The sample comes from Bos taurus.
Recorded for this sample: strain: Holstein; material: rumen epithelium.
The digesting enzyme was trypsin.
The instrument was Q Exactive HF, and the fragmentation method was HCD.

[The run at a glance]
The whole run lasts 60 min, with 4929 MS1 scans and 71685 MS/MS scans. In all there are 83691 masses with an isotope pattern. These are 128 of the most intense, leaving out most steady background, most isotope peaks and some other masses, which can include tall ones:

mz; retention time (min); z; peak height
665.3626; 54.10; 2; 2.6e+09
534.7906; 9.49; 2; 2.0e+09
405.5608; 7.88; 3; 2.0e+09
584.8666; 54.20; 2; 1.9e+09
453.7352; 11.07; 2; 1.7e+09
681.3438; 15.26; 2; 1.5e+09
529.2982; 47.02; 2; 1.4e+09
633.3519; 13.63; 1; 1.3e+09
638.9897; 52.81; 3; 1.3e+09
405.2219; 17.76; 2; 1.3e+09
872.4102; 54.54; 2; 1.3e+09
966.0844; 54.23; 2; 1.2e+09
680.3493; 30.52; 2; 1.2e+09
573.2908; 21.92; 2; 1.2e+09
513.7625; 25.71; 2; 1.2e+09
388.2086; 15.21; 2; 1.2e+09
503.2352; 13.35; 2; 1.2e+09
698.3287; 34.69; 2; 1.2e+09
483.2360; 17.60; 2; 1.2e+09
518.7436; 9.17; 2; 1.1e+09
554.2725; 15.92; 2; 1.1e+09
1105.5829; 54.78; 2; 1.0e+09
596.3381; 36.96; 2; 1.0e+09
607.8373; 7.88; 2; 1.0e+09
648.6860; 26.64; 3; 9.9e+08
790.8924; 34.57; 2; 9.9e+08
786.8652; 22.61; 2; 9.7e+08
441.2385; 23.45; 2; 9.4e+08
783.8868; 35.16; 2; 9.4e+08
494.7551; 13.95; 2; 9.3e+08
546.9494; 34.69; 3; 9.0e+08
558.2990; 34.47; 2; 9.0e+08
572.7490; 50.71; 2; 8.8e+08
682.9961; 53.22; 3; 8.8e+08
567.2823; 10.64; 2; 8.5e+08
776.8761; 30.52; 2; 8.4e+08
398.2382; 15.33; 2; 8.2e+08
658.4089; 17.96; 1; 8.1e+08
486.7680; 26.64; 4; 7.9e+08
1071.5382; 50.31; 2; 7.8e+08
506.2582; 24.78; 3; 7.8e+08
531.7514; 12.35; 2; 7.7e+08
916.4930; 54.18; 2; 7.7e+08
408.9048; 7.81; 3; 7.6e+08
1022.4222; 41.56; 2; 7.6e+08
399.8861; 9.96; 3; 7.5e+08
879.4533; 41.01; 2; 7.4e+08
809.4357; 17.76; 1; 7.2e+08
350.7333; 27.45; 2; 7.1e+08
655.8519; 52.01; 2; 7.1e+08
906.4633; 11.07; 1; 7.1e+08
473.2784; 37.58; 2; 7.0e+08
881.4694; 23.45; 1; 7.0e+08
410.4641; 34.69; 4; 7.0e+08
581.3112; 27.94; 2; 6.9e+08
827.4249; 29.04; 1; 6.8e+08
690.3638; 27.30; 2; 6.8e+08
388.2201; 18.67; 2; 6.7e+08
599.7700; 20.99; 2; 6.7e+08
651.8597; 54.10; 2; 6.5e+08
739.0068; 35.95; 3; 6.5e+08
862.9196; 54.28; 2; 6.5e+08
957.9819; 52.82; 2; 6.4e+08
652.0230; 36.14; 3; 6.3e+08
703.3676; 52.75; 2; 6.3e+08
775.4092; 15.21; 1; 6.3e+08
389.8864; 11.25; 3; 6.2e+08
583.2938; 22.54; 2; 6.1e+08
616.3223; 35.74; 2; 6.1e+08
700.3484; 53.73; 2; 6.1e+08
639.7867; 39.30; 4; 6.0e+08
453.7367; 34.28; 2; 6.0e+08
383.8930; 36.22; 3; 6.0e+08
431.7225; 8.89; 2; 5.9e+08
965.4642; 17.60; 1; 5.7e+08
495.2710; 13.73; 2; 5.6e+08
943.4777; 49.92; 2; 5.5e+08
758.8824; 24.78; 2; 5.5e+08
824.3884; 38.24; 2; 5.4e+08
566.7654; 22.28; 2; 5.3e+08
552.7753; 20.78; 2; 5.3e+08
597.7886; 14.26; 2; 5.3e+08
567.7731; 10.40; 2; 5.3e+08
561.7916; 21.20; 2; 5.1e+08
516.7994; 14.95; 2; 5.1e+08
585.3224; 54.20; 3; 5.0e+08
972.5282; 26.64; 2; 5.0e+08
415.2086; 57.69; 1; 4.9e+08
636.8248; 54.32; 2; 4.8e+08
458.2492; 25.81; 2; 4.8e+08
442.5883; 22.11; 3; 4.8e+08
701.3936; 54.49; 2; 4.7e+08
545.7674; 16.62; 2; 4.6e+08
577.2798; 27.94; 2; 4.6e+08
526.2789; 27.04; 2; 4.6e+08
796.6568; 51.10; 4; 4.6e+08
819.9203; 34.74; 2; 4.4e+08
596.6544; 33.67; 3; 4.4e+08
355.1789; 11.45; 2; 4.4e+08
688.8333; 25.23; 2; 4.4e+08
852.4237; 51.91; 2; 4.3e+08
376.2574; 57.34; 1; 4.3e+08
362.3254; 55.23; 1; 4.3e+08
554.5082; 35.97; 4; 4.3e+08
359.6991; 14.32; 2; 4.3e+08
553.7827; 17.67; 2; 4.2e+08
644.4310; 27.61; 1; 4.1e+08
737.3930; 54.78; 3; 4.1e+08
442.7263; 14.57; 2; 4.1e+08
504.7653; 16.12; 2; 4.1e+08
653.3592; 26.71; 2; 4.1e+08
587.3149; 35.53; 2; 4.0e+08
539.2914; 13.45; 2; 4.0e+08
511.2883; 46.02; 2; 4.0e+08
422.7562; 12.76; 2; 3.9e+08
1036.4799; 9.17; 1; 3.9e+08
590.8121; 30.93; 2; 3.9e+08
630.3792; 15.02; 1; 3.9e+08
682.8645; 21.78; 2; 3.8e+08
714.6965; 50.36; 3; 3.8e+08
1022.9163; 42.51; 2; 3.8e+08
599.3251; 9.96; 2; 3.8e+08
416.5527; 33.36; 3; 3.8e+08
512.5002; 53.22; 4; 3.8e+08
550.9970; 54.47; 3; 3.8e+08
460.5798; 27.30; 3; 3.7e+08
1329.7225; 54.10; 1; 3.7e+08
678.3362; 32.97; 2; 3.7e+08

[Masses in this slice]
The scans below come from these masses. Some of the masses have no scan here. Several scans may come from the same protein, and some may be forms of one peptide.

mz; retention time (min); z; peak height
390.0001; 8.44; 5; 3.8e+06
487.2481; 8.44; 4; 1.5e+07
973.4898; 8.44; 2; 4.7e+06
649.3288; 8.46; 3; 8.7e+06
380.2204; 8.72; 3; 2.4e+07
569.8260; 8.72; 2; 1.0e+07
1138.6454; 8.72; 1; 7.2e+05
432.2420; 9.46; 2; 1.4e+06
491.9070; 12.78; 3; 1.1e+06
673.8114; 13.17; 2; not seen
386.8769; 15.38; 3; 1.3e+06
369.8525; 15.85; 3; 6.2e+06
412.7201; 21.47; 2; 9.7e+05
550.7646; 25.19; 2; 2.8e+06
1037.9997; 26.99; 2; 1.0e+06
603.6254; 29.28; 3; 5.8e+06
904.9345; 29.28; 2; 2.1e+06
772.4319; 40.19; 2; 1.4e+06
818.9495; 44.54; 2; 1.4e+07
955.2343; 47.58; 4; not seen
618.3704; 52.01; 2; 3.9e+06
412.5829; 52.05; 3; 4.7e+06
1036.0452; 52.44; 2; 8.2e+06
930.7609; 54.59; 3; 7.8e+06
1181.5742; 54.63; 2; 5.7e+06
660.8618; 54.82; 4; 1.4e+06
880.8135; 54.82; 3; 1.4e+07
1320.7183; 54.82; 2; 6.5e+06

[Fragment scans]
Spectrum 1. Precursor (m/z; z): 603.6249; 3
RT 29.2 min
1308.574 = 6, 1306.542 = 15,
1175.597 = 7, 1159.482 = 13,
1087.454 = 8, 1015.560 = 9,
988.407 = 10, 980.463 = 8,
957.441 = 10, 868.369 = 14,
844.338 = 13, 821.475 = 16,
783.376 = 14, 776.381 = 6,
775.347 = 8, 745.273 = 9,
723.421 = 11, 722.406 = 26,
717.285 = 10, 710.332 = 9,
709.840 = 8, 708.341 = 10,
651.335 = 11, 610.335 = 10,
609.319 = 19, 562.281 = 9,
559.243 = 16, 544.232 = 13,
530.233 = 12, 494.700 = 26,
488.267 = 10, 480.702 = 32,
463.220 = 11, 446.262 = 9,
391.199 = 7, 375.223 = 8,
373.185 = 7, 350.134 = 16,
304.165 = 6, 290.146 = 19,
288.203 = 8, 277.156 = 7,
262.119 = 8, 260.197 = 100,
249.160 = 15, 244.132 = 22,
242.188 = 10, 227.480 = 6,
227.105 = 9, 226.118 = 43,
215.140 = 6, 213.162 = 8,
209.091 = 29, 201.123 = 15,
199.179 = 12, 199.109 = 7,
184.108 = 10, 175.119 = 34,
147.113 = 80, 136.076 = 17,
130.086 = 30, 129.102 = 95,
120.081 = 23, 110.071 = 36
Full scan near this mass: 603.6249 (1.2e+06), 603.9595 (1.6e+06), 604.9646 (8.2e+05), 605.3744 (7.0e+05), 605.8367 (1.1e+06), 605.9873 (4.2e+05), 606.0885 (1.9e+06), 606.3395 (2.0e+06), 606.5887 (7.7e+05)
Match: DKFNEC[Carbamidomethyl]GHVLYADIK
Match probability: 99%
Alternative assignments: none close
Peaks accounted for:
y2	260.197
y1-H2O	129.102
y1	147.113
b2-H2O	226.118
immonium H	110.071
y1-NH3	130.086
y6	722.406
b8++	494.700
immonium F	120.081
b2	244.132
y5	609.319
immonium Y	136.076
int. YAD	350.134
y7	821.475
int. LY-CO	249.160
y13++	783.376
b9++	544.232
int. LYAD	463.220
y2-H2O	242.188
b8	988.407
b2-NH3	227.105
y4	446.262
y9	1015.560
int. VL	213.162
int. FN	262.119
b9	1087.454
y12++	709.840
b13++	775.347
y3	375.223
b3-H2O	373.185
b3	391.199
int. LY	277.156
y10	1175.597

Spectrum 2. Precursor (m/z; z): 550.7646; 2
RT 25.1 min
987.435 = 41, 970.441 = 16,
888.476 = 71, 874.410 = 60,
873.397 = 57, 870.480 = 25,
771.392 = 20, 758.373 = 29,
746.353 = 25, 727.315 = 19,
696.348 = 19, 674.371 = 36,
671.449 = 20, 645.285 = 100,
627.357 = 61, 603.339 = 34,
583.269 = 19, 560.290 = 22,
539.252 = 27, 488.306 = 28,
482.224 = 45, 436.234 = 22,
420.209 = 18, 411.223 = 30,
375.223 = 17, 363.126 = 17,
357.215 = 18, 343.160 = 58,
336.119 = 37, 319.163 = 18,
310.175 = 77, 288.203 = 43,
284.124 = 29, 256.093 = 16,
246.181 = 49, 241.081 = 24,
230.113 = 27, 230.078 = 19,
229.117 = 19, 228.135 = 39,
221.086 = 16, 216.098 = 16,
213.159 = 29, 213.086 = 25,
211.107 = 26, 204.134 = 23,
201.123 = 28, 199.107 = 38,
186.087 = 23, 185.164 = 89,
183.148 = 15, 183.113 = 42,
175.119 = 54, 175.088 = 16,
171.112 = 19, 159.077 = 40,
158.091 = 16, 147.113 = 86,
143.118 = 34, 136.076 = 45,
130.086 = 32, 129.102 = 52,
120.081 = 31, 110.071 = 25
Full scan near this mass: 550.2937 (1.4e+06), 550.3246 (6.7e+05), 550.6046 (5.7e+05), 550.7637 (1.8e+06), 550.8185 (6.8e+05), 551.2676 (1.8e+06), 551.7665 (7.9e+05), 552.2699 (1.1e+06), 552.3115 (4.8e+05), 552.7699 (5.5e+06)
Match: LNDIYGDYK
Match probability: 99%
Alternative assignments: none close
Peaks accounted for:
y5	645.285
y1	147.113
y2	310.175
b3	343.160
y7	873.397
y1-H2O	129.102
y4	482.224
immonium Y	136.076
y8	987.435
b2	228.135
int. YGD	336.119
y1-NH3	130.086
y6	758.373
b2-NH3	211.107

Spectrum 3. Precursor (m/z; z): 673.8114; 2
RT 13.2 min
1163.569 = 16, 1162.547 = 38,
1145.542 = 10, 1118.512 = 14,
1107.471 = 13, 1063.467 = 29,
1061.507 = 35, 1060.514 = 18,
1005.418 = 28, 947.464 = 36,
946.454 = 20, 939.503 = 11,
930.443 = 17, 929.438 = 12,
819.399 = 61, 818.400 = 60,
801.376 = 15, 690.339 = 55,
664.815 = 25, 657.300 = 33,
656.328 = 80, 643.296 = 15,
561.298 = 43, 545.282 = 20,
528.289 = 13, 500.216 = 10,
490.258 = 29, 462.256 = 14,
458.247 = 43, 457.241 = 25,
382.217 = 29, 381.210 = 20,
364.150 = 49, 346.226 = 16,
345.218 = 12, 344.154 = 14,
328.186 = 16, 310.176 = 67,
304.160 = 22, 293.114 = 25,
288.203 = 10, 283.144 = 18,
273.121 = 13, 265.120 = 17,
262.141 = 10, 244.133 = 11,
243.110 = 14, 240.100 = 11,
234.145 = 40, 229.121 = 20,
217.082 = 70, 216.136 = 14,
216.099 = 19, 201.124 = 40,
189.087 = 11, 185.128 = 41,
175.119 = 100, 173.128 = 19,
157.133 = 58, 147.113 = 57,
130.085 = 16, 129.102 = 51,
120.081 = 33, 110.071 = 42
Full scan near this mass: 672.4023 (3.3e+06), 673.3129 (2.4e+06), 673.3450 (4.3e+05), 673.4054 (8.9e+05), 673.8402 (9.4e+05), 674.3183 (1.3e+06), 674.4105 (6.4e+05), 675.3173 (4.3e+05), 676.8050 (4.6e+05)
Match: none found

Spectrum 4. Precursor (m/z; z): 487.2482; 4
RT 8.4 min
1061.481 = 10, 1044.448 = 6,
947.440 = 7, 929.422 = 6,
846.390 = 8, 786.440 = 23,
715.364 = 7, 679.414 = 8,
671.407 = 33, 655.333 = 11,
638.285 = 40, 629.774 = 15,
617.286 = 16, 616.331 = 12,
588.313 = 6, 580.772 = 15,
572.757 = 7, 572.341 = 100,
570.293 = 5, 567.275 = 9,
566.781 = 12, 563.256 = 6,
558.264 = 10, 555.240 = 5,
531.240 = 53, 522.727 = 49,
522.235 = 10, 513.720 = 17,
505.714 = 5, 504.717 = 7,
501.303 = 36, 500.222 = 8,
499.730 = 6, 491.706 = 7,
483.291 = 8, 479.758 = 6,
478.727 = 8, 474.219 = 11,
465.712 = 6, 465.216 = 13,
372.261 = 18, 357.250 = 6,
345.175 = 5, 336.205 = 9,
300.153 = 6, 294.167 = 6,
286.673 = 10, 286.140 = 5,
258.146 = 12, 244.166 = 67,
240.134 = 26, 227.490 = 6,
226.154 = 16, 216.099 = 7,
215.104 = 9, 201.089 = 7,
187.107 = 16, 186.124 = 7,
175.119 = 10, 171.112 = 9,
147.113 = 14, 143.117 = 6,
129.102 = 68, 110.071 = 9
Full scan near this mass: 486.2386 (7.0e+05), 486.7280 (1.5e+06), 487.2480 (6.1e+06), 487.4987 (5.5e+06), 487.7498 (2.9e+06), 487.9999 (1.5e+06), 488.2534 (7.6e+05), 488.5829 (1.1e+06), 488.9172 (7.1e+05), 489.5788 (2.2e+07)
Match: KESKDEETNVDVAEKPK
Match probability: 99%
Alternative assignments: none close
Peaks accounted for:
y5	572.341
y1-H2O	129.102
y2	244.166
b9++	531.240
b9-NH3++	522.727
b11++	638.285
y4	501.303
y6	671.407
b2-H2O	240.134
y7	786.440
y3	372.261
int. VD-CO	187.107
y2-H2O	226.154
b10++	580.772
b11-NH3++	629.774
y1	147.113
b8-H2O++	465.216
b2	258.146
b8++	474.219
b9	1061.481
b9-H2O++	522.235
y5++	286.673
int. VD	215.104
int. VA	171.112
y6++	336.205
y4-H2O	483.291
b7	846.390
b8	947.440
int. TN	216.099
int. AE	201.089
b9-NH3	1044.448
b8-NH3++	465.712
int. VA-CO	143.117
b8-H2O	929.422
int. VAE	300.153
b3	345.175
b5-NH3++	286.140
b5-H2O	570.293

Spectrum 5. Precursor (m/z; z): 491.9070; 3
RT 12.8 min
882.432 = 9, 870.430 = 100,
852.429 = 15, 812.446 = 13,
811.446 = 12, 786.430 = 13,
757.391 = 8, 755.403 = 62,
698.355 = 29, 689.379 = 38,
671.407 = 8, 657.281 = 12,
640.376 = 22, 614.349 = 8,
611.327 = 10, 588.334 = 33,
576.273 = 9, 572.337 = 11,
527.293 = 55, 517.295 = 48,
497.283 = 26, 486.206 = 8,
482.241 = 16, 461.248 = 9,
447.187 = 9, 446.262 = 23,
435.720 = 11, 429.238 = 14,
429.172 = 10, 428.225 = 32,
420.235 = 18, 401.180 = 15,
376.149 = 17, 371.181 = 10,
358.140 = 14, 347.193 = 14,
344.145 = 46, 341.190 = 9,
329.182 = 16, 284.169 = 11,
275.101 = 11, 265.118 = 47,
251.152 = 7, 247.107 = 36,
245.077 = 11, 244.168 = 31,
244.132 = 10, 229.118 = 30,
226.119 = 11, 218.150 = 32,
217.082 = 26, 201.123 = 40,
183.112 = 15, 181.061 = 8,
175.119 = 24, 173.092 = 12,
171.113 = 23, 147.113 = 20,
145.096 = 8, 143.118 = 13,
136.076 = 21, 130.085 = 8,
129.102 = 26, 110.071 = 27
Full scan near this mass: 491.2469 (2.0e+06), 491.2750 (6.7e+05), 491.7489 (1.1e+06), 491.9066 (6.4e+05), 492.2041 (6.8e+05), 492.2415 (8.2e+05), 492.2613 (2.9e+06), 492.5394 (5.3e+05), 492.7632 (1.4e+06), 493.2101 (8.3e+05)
Relative to scan 4, this peptide measures about 472.26 Da lighter. The peaks in common include that scan's y1, y2, y5, y6 and y7.
Match: DEETNVDVAEKPK
Match probability: 90%
Alternative assignments: none close
Peaks accounted for:
y2	244.168
a2	217.082
y1-H2O	129.102
y1	147.113
y7	786.430
y5	572.337
b2	245.077
y1-NH3	130.085
y6	671.407
y4++	251.152

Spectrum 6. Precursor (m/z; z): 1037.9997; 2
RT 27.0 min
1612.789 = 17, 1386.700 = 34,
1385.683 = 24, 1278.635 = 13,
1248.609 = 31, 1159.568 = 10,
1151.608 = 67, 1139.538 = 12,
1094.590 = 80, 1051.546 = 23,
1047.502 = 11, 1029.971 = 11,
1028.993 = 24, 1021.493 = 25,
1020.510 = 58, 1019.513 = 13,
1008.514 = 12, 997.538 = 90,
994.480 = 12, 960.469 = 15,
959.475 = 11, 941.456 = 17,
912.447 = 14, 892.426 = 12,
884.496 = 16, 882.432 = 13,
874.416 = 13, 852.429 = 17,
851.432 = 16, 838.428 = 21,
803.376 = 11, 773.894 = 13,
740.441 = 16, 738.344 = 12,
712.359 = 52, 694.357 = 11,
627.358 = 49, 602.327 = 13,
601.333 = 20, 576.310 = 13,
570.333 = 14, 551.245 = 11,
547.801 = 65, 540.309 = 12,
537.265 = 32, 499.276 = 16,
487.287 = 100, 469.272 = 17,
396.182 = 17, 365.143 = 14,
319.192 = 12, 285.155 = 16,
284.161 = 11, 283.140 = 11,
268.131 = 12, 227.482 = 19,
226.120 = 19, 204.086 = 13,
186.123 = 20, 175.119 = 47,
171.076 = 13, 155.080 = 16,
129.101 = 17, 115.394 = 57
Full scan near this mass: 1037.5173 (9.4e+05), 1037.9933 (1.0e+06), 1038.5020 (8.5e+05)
Match: HGGPGGPEPELSPITEGSEAR isolated at M+1
Match probability: 55%
Alternative assignments: none close
Peaks accounted for:
y1	175.119
p-NH3++	1028.993
y13	1385.683
y9-H2O	941.456
b17	1612.789
y20-NH3++	960.469
y9	959.475

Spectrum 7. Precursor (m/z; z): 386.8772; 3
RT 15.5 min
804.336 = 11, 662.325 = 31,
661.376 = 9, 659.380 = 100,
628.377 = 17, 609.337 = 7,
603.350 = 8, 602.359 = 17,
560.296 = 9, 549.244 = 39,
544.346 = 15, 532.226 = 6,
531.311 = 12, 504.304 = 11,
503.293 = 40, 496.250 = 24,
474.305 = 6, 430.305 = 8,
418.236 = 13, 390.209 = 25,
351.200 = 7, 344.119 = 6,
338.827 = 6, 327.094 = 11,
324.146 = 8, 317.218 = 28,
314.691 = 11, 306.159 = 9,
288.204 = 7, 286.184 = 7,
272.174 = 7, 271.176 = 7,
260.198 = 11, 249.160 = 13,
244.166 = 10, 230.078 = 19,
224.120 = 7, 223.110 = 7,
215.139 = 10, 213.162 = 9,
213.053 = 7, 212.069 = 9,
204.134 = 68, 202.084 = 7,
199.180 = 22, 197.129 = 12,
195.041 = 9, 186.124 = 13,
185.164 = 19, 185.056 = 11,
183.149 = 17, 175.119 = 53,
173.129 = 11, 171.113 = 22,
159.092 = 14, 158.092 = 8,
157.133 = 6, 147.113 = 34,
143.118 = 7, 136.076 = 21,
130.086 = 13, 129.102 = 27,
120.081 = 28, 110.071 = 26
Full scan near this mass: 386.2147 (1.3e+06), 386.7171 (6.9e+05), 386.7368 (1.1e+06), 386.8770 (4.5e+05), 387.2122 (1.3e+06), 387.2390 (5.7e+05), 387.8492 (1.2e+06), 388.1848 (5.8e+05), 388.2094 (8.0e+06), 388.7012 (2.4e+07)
Match: WHPGAHVGLGK
Match probability: 90%
Alternative assignments: none close
Peaks accounted for:
y2	204.134
y1	147.113
y3	317.218
y1-H2O	129.102
immonium H	110.071
immonium W	159.092
y2-H2O	186.124
y1-NH3	130.086
b2	324.146

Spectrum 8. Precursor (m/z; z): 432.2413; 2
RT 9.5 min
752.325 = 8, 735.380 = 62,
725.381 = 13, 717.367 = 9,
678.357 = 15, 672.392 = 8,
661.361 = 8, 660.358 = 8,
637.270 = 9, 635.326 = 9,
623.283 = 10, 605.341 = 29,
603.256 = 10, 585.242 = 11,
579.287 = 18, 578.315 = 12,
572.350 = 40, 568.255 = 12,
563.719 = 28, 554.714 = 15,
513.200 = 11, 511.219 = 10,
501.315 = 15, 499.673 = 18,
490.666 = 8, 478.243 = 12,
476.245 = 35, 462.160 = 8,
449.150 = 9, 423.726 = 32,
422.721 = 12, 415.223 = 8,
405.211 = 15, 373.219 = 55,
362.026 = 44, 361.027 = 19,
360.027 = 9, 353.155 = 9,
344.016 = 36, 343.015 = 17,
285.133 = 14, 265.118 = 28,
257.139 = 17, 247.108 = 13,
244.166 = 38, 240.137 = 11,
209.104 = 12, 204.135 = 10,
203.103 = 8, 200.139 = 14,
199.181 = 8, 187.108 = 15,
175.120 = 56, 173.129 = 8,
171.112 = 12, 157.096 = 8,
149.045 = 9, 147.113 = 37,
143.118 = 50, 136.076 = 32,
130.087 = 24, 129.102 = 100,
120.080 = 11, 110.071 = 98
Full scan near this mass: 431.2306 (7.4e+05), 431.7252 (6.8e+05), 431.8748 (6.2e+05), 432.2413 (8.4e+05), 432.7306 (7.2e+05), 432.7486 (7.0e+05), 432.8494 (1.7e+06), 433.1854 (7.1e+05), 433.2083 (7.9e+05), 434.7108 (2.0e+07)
Match: KGSLTAMR
Match probability: 90%
Alternative assignments: none close
Peaks accounted for:
y7	735.380
y1	175.120
p-NH3++	423.726
y6	678.357
y4	478.243
y7-H2O	717.367
y6-H2O	660.358

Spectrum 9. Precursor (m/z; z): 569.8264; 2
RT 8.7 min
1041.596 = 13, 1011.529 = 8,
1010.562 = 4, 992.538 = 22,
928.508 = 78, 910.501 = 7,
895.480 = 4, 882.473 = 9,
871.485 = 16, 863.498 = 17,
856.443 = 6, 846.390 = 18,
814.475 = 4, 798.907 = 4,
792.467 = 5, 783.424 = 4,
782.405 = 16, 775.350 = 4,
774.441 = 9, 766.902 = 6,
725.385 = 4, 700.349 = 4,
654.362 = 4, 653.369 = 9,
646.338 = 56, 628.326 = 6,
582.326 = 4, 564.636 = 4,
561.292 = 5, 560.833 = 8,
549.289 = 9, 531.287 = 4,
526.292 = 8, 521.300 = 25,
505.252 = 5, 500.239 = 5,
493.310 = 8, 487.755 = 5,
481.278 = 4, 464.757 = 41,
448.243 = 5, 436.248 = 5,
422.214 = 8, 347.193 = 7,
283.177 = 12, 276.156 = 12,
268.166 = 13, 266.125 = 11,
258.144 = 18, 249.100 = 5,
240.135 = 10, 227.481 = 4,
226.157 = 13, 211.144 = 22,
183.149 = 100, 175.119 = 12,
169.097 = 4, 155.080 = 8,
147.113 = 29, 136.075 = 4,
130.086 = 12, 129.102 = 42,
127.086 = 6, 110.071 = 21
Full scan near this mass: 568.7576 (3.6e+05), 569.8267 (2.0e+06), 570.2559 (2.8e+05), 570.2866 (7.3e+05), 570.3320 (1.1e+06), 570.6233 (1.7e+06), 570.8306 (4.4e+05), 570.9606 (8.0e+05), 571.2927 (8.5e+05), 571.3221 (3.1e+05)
Match: PIGPKPTTAEK
Match probability: 99%
Alternative assignments: none close
Peaks accounted for:
a2	183.149
y9	928.508
y6	646.338
y1-H2O	129.102
y9++	464.757
y1	147.113
y10++	521.300
b2	211.144
b10	992.538
y2-H2O	258.144
b9	863.498
y8	871.485
int. PK	226.157
b3	268.166
y10	1041.596
y1-NH3	130.086
int. GPK	283.177
y2	276.156
y5	549.289
y7	774.441
b5	493.310
y3	347.193
y9-H2O	910.501
y6-H2O	628.326
int. PTTAE	500.239
y4	448.243
y8++	436.248
b8	792.467

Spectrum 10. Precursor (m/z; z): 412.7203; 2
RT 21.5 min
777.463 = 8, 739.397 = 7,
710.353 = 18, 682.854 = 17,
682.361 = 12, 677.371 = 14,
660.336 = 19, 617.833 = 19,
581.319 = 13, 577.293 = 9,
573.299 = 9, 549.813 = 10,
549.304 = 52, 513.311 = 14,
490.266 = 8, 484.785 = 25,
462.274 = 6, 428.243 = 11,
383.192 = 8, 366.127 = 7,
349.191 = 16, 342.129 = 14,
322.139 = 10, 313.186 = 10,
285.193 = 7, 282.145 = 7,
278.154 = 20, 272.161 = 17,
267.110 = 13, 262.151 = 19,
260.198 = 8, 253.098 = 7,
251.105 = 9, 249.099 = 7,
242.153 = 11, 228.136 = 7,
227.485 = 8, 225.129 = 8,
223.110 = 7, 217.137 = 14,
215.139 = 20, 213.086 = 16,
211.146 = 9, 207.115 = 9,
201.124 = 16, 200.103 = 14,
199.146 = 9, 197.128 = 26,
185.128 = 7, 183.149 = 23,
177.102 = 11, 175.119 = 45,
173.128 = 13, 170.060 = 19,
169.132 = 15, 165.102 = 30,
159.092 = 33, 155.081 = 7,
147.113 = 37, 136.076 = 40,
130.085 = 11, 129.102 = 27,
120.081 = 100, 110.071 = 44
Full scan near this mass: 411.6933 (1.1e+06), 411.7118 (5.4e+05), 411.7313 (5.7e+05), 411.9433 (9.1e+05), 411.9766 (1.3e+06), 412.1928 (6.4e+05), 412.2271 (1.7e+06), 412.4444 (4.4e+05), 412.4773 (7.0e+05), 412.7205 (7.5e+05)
Match: FQSLAMK
Match probability: 99%
Alternative assignments: none close
Peaks accounted for:
immonium F	120.081
y5	549.304
y1	147.113
y1-H2O	129.102
y2	278.154
y6-NH3	660.336
int. SLA	272.161
y3	349.191
y6	677.371
y1-NH3	130.085
y4	462.274

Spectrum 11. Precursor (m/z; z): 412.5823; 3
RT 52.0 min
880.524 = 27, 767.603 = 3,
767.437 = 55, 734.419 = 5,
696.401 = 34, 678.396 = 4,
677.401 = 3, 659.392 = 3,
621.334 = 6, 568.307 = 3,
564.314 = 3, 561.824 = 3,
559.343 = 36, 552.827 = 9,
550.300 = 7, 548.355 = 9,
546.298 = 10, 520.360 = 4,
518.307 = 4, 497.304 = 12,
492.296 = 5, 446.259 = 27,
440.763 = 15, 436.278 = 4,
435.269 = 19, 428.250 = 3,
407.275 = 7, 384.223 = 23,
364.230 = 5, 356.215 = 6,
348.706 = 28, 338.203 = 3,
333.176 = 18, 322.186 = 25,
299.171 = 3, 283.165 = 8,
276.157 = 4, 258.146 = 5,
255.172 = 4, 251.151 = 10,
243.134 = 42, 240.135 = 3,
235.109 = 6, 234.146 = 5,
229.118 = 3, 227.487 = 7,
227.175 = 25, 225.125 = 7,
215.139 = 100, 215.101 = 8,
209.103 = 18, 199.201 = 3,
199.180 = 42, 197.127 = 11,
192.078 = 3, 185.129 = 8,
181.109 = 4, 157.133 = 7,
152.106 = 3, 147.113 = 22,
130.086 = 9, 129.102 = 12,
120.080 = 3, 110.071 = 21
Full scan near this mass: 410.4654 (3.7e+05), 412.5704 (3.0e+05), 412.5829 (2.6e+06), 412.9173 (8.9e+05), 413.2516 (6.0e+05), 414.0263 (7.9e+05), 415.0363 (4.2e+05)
Match: LELLAHLLGEK
Match probability: 99%
Alternative assignments: none close
Peaks accounted for:
a2	215.139
y7	767.437
b2	243.134
int. LL-CO	199.180
y5	559.343
y6	696.401
y6++	348.706
y4	446.259
y8	880.524
int. LAH	322.186
int. LL	227.175
y7++	384.223
y1	147.113
immonium H	110.071
int. LLAH	435.269
y3	333.176
int. AH	209.103
y8++	440.763
y1-H2O	129.102
y9++	497.304
int. HL	251.151
y1-NH3	130.086
y10-H2O++	552.827
int. LA	185.129
int. LA-CO	157.133
b2-H2O	225.125
b3	356.215
y2-H2O	258.146
int. HLL	364.230
y2	276.157
int. AH-CO	181.109
y6-H2O	678.396
y10++	561.824
b6-H2O	659.392
b6	677.401
b3-H2O	338.203
y4-H2O	428.250

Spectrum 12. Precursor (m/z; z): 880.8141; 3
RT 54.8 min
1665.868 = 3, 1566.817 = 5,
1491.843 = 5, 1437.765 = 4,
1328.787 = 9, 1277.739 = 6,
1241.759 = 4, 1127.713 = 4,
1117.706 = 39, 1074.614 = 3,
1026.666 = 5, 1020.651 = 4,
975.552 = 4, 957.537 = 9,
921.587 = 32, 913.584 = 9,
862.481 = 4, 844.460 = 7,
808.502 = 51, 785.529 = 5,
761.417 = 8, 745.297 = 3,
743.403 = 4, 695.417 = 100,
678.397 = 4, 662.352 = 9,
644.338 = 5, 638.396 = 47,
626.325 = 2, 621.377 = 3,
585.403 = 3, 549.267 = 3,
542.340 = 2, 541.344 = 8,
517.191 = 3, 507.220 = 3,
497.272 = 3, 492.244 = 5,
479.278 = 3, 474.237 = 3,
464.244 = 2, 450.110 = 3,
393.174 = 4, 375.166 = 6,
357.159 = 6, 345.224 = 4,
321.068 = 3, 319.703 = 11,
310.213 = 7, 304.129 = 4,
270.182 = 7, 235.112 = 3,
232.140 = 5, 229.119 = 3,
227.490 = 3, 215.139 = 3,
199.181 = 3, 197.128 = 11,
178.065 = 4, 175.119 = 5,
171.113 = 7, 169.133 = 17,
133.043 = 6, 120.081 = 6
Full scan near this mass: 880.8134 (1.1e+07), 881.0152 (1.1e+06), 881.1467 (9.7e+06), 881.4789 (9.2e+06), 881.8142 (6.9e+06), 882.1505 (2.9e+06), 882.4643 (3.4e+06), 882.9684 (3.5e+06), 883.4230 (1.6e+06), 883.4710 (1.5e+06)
Match: FSSAVGLVTIVEC[Carbamidomethyl]C[Carbamidomethyl]PVLLGPPVLGR
Match probability: 99%
Alternative assignments: none close
Peaks accounted for:
y7	695.417
y8	808.502
y6	638.396
y11	1117.706
y9	921.587
int. PV-CO	169.133
int. PV	197.128
y6++	319.703
b7	662.352
b10-H2O	957.537
b8	761.417
y5	541.344
int. AV	171.113
int. VGL	270.182
int. PVL	310.213
b9-H2O	844.460
y12	1277.739
immonium F	120.081
immonium C(cam)	133.043
int. C[Carbamidomethyl]PV	357.159
b4-H2O	375.166
b7-H2O	644.338
b5	492.244
y2	232.140
y1	175.119
y14	1566.817
b8-H2O	743.403
b10	975.552
y10	1020.651
y13	1437.765
b3-H2O	304.129
y7-NH3	678.397
b4	393.174
y3	345.224
int. C[Carbamidomethyl]C[Carbamidomethyl]	321.068
b11	1074.614
y6-NH3	621.377
y15	1665.868
int. C[Carbamidomethyl]C[Carbamidomethyl]PV	517.191
int. VE	229.119
b5-H2O	474.237
int. EC[Carbamidomethyl]C[Carbamidomethyl]	450.110
b6	549.267
int. TI	215.139

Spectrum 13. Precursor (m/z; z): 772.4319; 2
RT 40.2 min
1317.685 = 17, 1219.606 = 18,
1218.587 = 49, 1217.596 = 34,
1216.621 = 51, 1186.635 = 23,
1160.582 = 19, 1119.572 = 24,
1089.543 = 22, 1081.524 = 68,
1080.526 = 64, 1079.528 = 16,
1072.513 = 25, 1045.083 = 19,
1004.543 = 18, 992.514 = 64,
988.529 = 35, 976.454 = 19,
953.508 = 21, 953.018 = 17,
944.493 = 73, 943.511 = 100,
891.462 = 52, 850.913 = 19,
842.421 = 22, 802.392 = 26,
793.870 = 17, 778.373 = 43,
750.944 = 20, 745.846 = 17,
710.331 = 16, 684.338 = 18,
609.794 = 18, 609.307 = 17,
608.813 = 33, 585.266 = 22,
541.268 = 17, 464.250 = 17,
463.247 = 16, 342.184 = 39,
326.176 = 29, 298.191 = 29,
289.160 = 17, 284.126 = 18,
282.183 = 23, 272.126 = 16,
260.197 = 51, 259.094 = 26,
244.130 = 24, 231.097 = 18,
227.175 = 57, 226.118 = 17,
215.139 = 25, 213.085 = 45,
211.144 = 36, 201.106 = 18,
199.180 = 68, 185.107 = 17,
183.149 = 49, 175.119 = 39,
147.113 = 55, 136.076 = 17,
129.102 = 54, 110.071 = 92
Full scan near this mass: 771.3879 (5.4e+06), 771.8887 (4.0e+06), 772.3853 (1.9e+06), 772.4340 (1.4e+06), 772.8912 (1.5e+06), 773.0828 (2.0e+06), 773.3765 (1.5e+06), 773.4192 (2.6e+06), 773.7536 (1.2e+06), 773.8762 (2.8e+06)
Match: ILMDKPEMNIVLK
Match probability: 99%
Alternative assignments: none close
Peaks accounted for:
y8	943.511
a2	199.180
b2	227.175
y1	147.113
y1-H2O	129.102
y2	260.197
b9	1072.513
y10	1186.635
y11	1317.685

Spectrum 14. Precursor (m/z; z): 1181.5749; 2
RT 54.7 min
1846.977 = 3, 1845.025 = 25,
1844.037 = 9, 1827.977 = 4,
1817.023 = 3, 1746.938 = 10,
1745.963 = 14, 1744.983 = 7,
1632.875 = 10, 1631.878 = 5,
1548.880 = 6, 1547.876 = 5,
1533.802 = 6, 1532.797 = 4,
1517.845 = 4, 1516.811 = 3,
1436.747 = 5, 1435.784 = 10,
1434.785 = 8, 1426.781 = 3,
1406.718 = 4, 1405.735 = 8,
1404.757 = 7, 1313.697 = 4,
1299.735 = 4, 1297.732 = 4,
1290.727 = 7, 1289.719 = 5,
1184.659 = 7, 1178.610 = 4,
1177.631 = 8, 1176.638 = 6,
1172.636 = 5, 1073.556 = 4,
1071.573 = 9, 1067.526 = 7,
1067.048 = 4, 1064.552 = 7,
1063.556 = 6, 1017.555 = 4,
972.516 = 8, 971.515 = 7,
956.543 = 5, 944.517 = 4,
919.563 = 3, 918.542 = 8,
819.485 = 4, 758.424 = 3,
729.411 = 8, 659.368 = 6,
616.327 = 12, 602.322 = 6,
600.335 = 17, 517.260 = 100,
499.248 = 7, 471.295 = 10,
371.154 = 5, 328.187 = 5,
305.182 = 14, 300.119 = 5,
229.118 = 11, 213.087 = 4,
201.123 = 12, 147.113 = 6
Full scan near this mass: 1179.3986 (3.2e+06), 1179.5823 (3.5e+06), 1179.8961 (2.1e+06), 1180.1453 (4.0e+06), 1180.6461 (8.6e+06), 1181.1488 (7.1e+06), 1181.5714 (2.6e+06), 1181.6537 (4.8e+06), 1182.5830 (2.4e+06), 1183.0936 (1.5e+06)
Match: AGMSMEQAQELLEWVSTPQVK
Match probability: 90%
Alternative assignments: none close
Peaks accounted for:
y4	471.295
y1	147.113
y6	659.368
y9	1073.556
y11	1299.735
y8	944.517

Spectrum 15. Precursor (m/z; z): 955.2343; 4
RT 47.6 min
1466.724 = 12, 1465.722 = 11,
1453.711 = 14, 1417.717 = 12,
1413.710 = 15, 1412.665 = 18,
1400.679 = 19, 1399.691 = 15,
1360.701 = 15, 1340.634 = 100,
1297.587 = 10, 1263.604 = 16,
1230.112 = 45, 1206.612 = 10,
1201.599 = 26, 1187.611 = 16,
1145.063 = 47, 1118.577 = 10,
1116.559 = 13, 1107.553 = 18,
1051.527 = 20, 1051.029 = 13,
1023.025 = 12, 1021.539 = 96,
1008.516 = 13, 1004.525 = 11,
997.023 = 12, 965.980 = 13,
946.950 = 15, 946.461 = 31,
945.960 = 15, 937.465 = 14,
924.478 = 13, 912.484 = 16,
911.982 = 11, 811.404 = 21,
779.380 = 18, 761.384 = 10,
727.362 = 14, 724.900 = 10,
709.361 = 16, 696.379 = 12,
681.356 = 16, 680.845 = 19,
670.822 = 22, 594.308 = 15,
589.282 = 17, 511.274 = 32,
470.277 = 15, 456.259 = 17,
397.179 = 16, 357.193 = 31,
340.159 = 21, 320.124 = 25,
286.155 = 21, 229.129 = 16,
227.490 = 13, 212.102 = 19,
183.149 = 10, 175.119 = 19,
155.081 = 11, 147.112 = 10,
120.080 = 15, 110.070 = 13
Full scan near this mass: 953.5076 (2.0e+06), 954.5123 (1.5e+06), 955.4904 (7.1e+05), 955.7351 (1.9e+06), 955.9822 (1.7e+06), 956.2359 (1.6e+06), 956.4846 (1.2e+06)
Match: unknown

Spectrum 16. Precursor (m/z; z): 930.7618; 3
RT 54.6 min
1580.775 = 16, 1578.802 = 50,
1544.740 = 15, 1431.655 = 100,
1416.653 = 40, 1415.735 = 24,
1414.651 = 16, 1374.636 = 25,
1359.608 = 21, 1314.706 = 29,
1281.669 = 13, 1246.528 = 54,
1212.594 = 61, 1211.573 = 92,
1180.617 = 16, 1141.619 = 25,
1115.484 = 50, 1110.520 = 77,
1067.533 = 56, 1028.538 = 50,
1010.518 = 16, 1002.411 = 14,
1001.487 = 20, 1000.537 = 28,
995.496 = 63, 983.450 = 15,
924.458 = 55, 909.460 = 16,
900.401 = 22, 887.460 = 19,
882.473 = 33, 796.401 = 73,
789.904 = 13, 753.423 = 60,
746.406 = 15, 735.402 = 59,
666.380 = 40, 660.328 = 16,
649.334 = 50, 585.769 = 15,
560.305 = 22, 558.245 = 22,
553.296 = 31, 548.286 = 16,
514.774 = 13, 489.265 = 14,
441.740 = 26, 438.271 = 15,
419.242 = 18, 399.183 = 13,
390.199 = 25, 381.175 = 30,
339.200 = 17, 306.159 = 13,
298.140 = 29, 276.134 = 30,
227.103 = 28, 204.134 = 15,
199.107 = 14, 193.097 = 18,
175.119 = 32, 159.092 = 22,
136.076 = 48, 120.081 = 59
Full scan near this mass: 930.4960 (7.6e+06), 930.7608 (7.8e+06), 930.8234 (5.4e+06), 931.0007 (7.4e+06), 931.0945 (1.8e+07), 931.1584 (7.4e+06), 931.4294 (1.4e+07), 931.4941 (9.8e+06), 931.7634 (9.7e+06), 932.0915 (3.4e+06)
Match: LDWSHNFTNMLGYTDAQFTELMR
Match probability: 99%
Alternative assignments: none close
Peaks accounted for:
y12	1431.655
y10	1211.573
y9	1110.520
y6	796.401
y8	995.496
immonium F	120.081
y7	924.458
b10	1246.528
b9	1115.484
y5	649.334
immonium Y	136.076
y1	175.119
int. QF	276.134
y11	1374.636
b7	900.401
b9++	558.245
immonium W	159.092
b11	1359.608
y3	419.242
y4	548.286
y13	1544.740
y2	306.159

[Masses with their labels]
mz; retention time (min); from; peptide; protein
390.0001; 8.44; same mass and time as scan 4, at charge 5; KESKDEETNVDVAEKPK; SLC16A1
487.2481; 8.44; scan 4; KESKDEETNVDVAEKPK; SLC16A1
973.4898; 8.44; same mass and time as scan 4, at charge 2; KESKDEETNVDVAEKPK; SLC16A1
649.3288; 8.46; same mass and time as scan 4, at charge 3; KESKDEETNVDVAEKPK; SLC16A1
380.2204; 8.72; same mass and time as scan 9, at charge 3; PIGPKPTTAEK; SLC16A1
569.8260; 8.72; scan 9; PIGPKPTTAEK; SLC16A1
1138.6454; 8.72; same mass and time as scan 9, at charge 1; PIGPKPTTAEK; SLC16A1
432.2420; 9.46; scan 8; KGSLTAMR; GSTK1
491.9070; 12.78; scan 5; DEETNVDVAEKPK; SLC16A1
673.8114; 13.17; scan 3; unknown; -
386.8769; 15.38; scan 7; WHPGAHVGLGK; MRPL27
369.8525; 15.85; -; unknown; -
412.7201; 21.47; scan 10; FQSLAMK; PPP1R13L
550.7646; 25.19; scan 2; LNDIYGDYK; SLC16A1
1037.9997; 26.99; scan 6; HGGPGGPEPELSPITEGSEAR isolated at M+1 (uncertain); PPP1R13L, if the peptide is right
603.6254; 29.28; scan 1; DKFNEC[Carbamidomethyl]GHVLYADIK; HNRNPM
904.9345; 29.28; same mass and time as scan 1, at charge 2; DKFNEC[Carbamidomethyl]GHVLYADIK; HNRNPM
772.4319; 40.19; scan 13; ILMDKPEMNIVLK; NPEPPS
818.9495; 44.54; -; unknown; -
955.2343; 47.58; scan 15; unknown; -
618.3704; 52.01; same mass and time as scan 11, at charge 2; LELLAHLLGEK; GSTK1
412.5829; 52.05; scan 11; LELLAHLLGEK; GSTK1
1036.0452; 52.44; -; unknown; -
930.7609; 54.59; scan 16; LDWSHNFTNMLGYTDAQFTELMR; CS
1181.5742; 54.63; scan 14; AGMSMEQAQELLEWVSTPQVK; GSTK1
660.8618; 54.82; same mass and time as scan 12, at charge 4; FSSAVGLVTIVEC[Carbamidomethyl]C[Carbamidomethyl]PVLLGPPVLGR; SLC16A1
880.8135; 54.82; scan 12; FSSAVGLVTIVEC[Carbamidomethyl]C[Carbamidomethyl]PVLLGPPVLGR; SLC16A1
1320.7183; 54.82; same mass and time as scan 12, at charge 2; FSSAVGLVTIVEC[Carbamidomethyl]C[Carbamidomethyl]PVLLGPPVLGR; SLC16A1

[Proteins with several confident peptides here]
- Scans 2, 4, 5, 9 and 12: 5 peptides of Monocarboxylate transporter 1 (SLC16A1, Q3MHW6). These scans cover residues 197-207, 387-420 and 460-476 of its 501 residues.
- Scans 8, 11 and 14: 3 peptides of Glutathione S-transferase kappa (GSTK1, A0AAA9TW47). These scans cover residues 94-101, 145-165 and 203-213 of its 226 residues.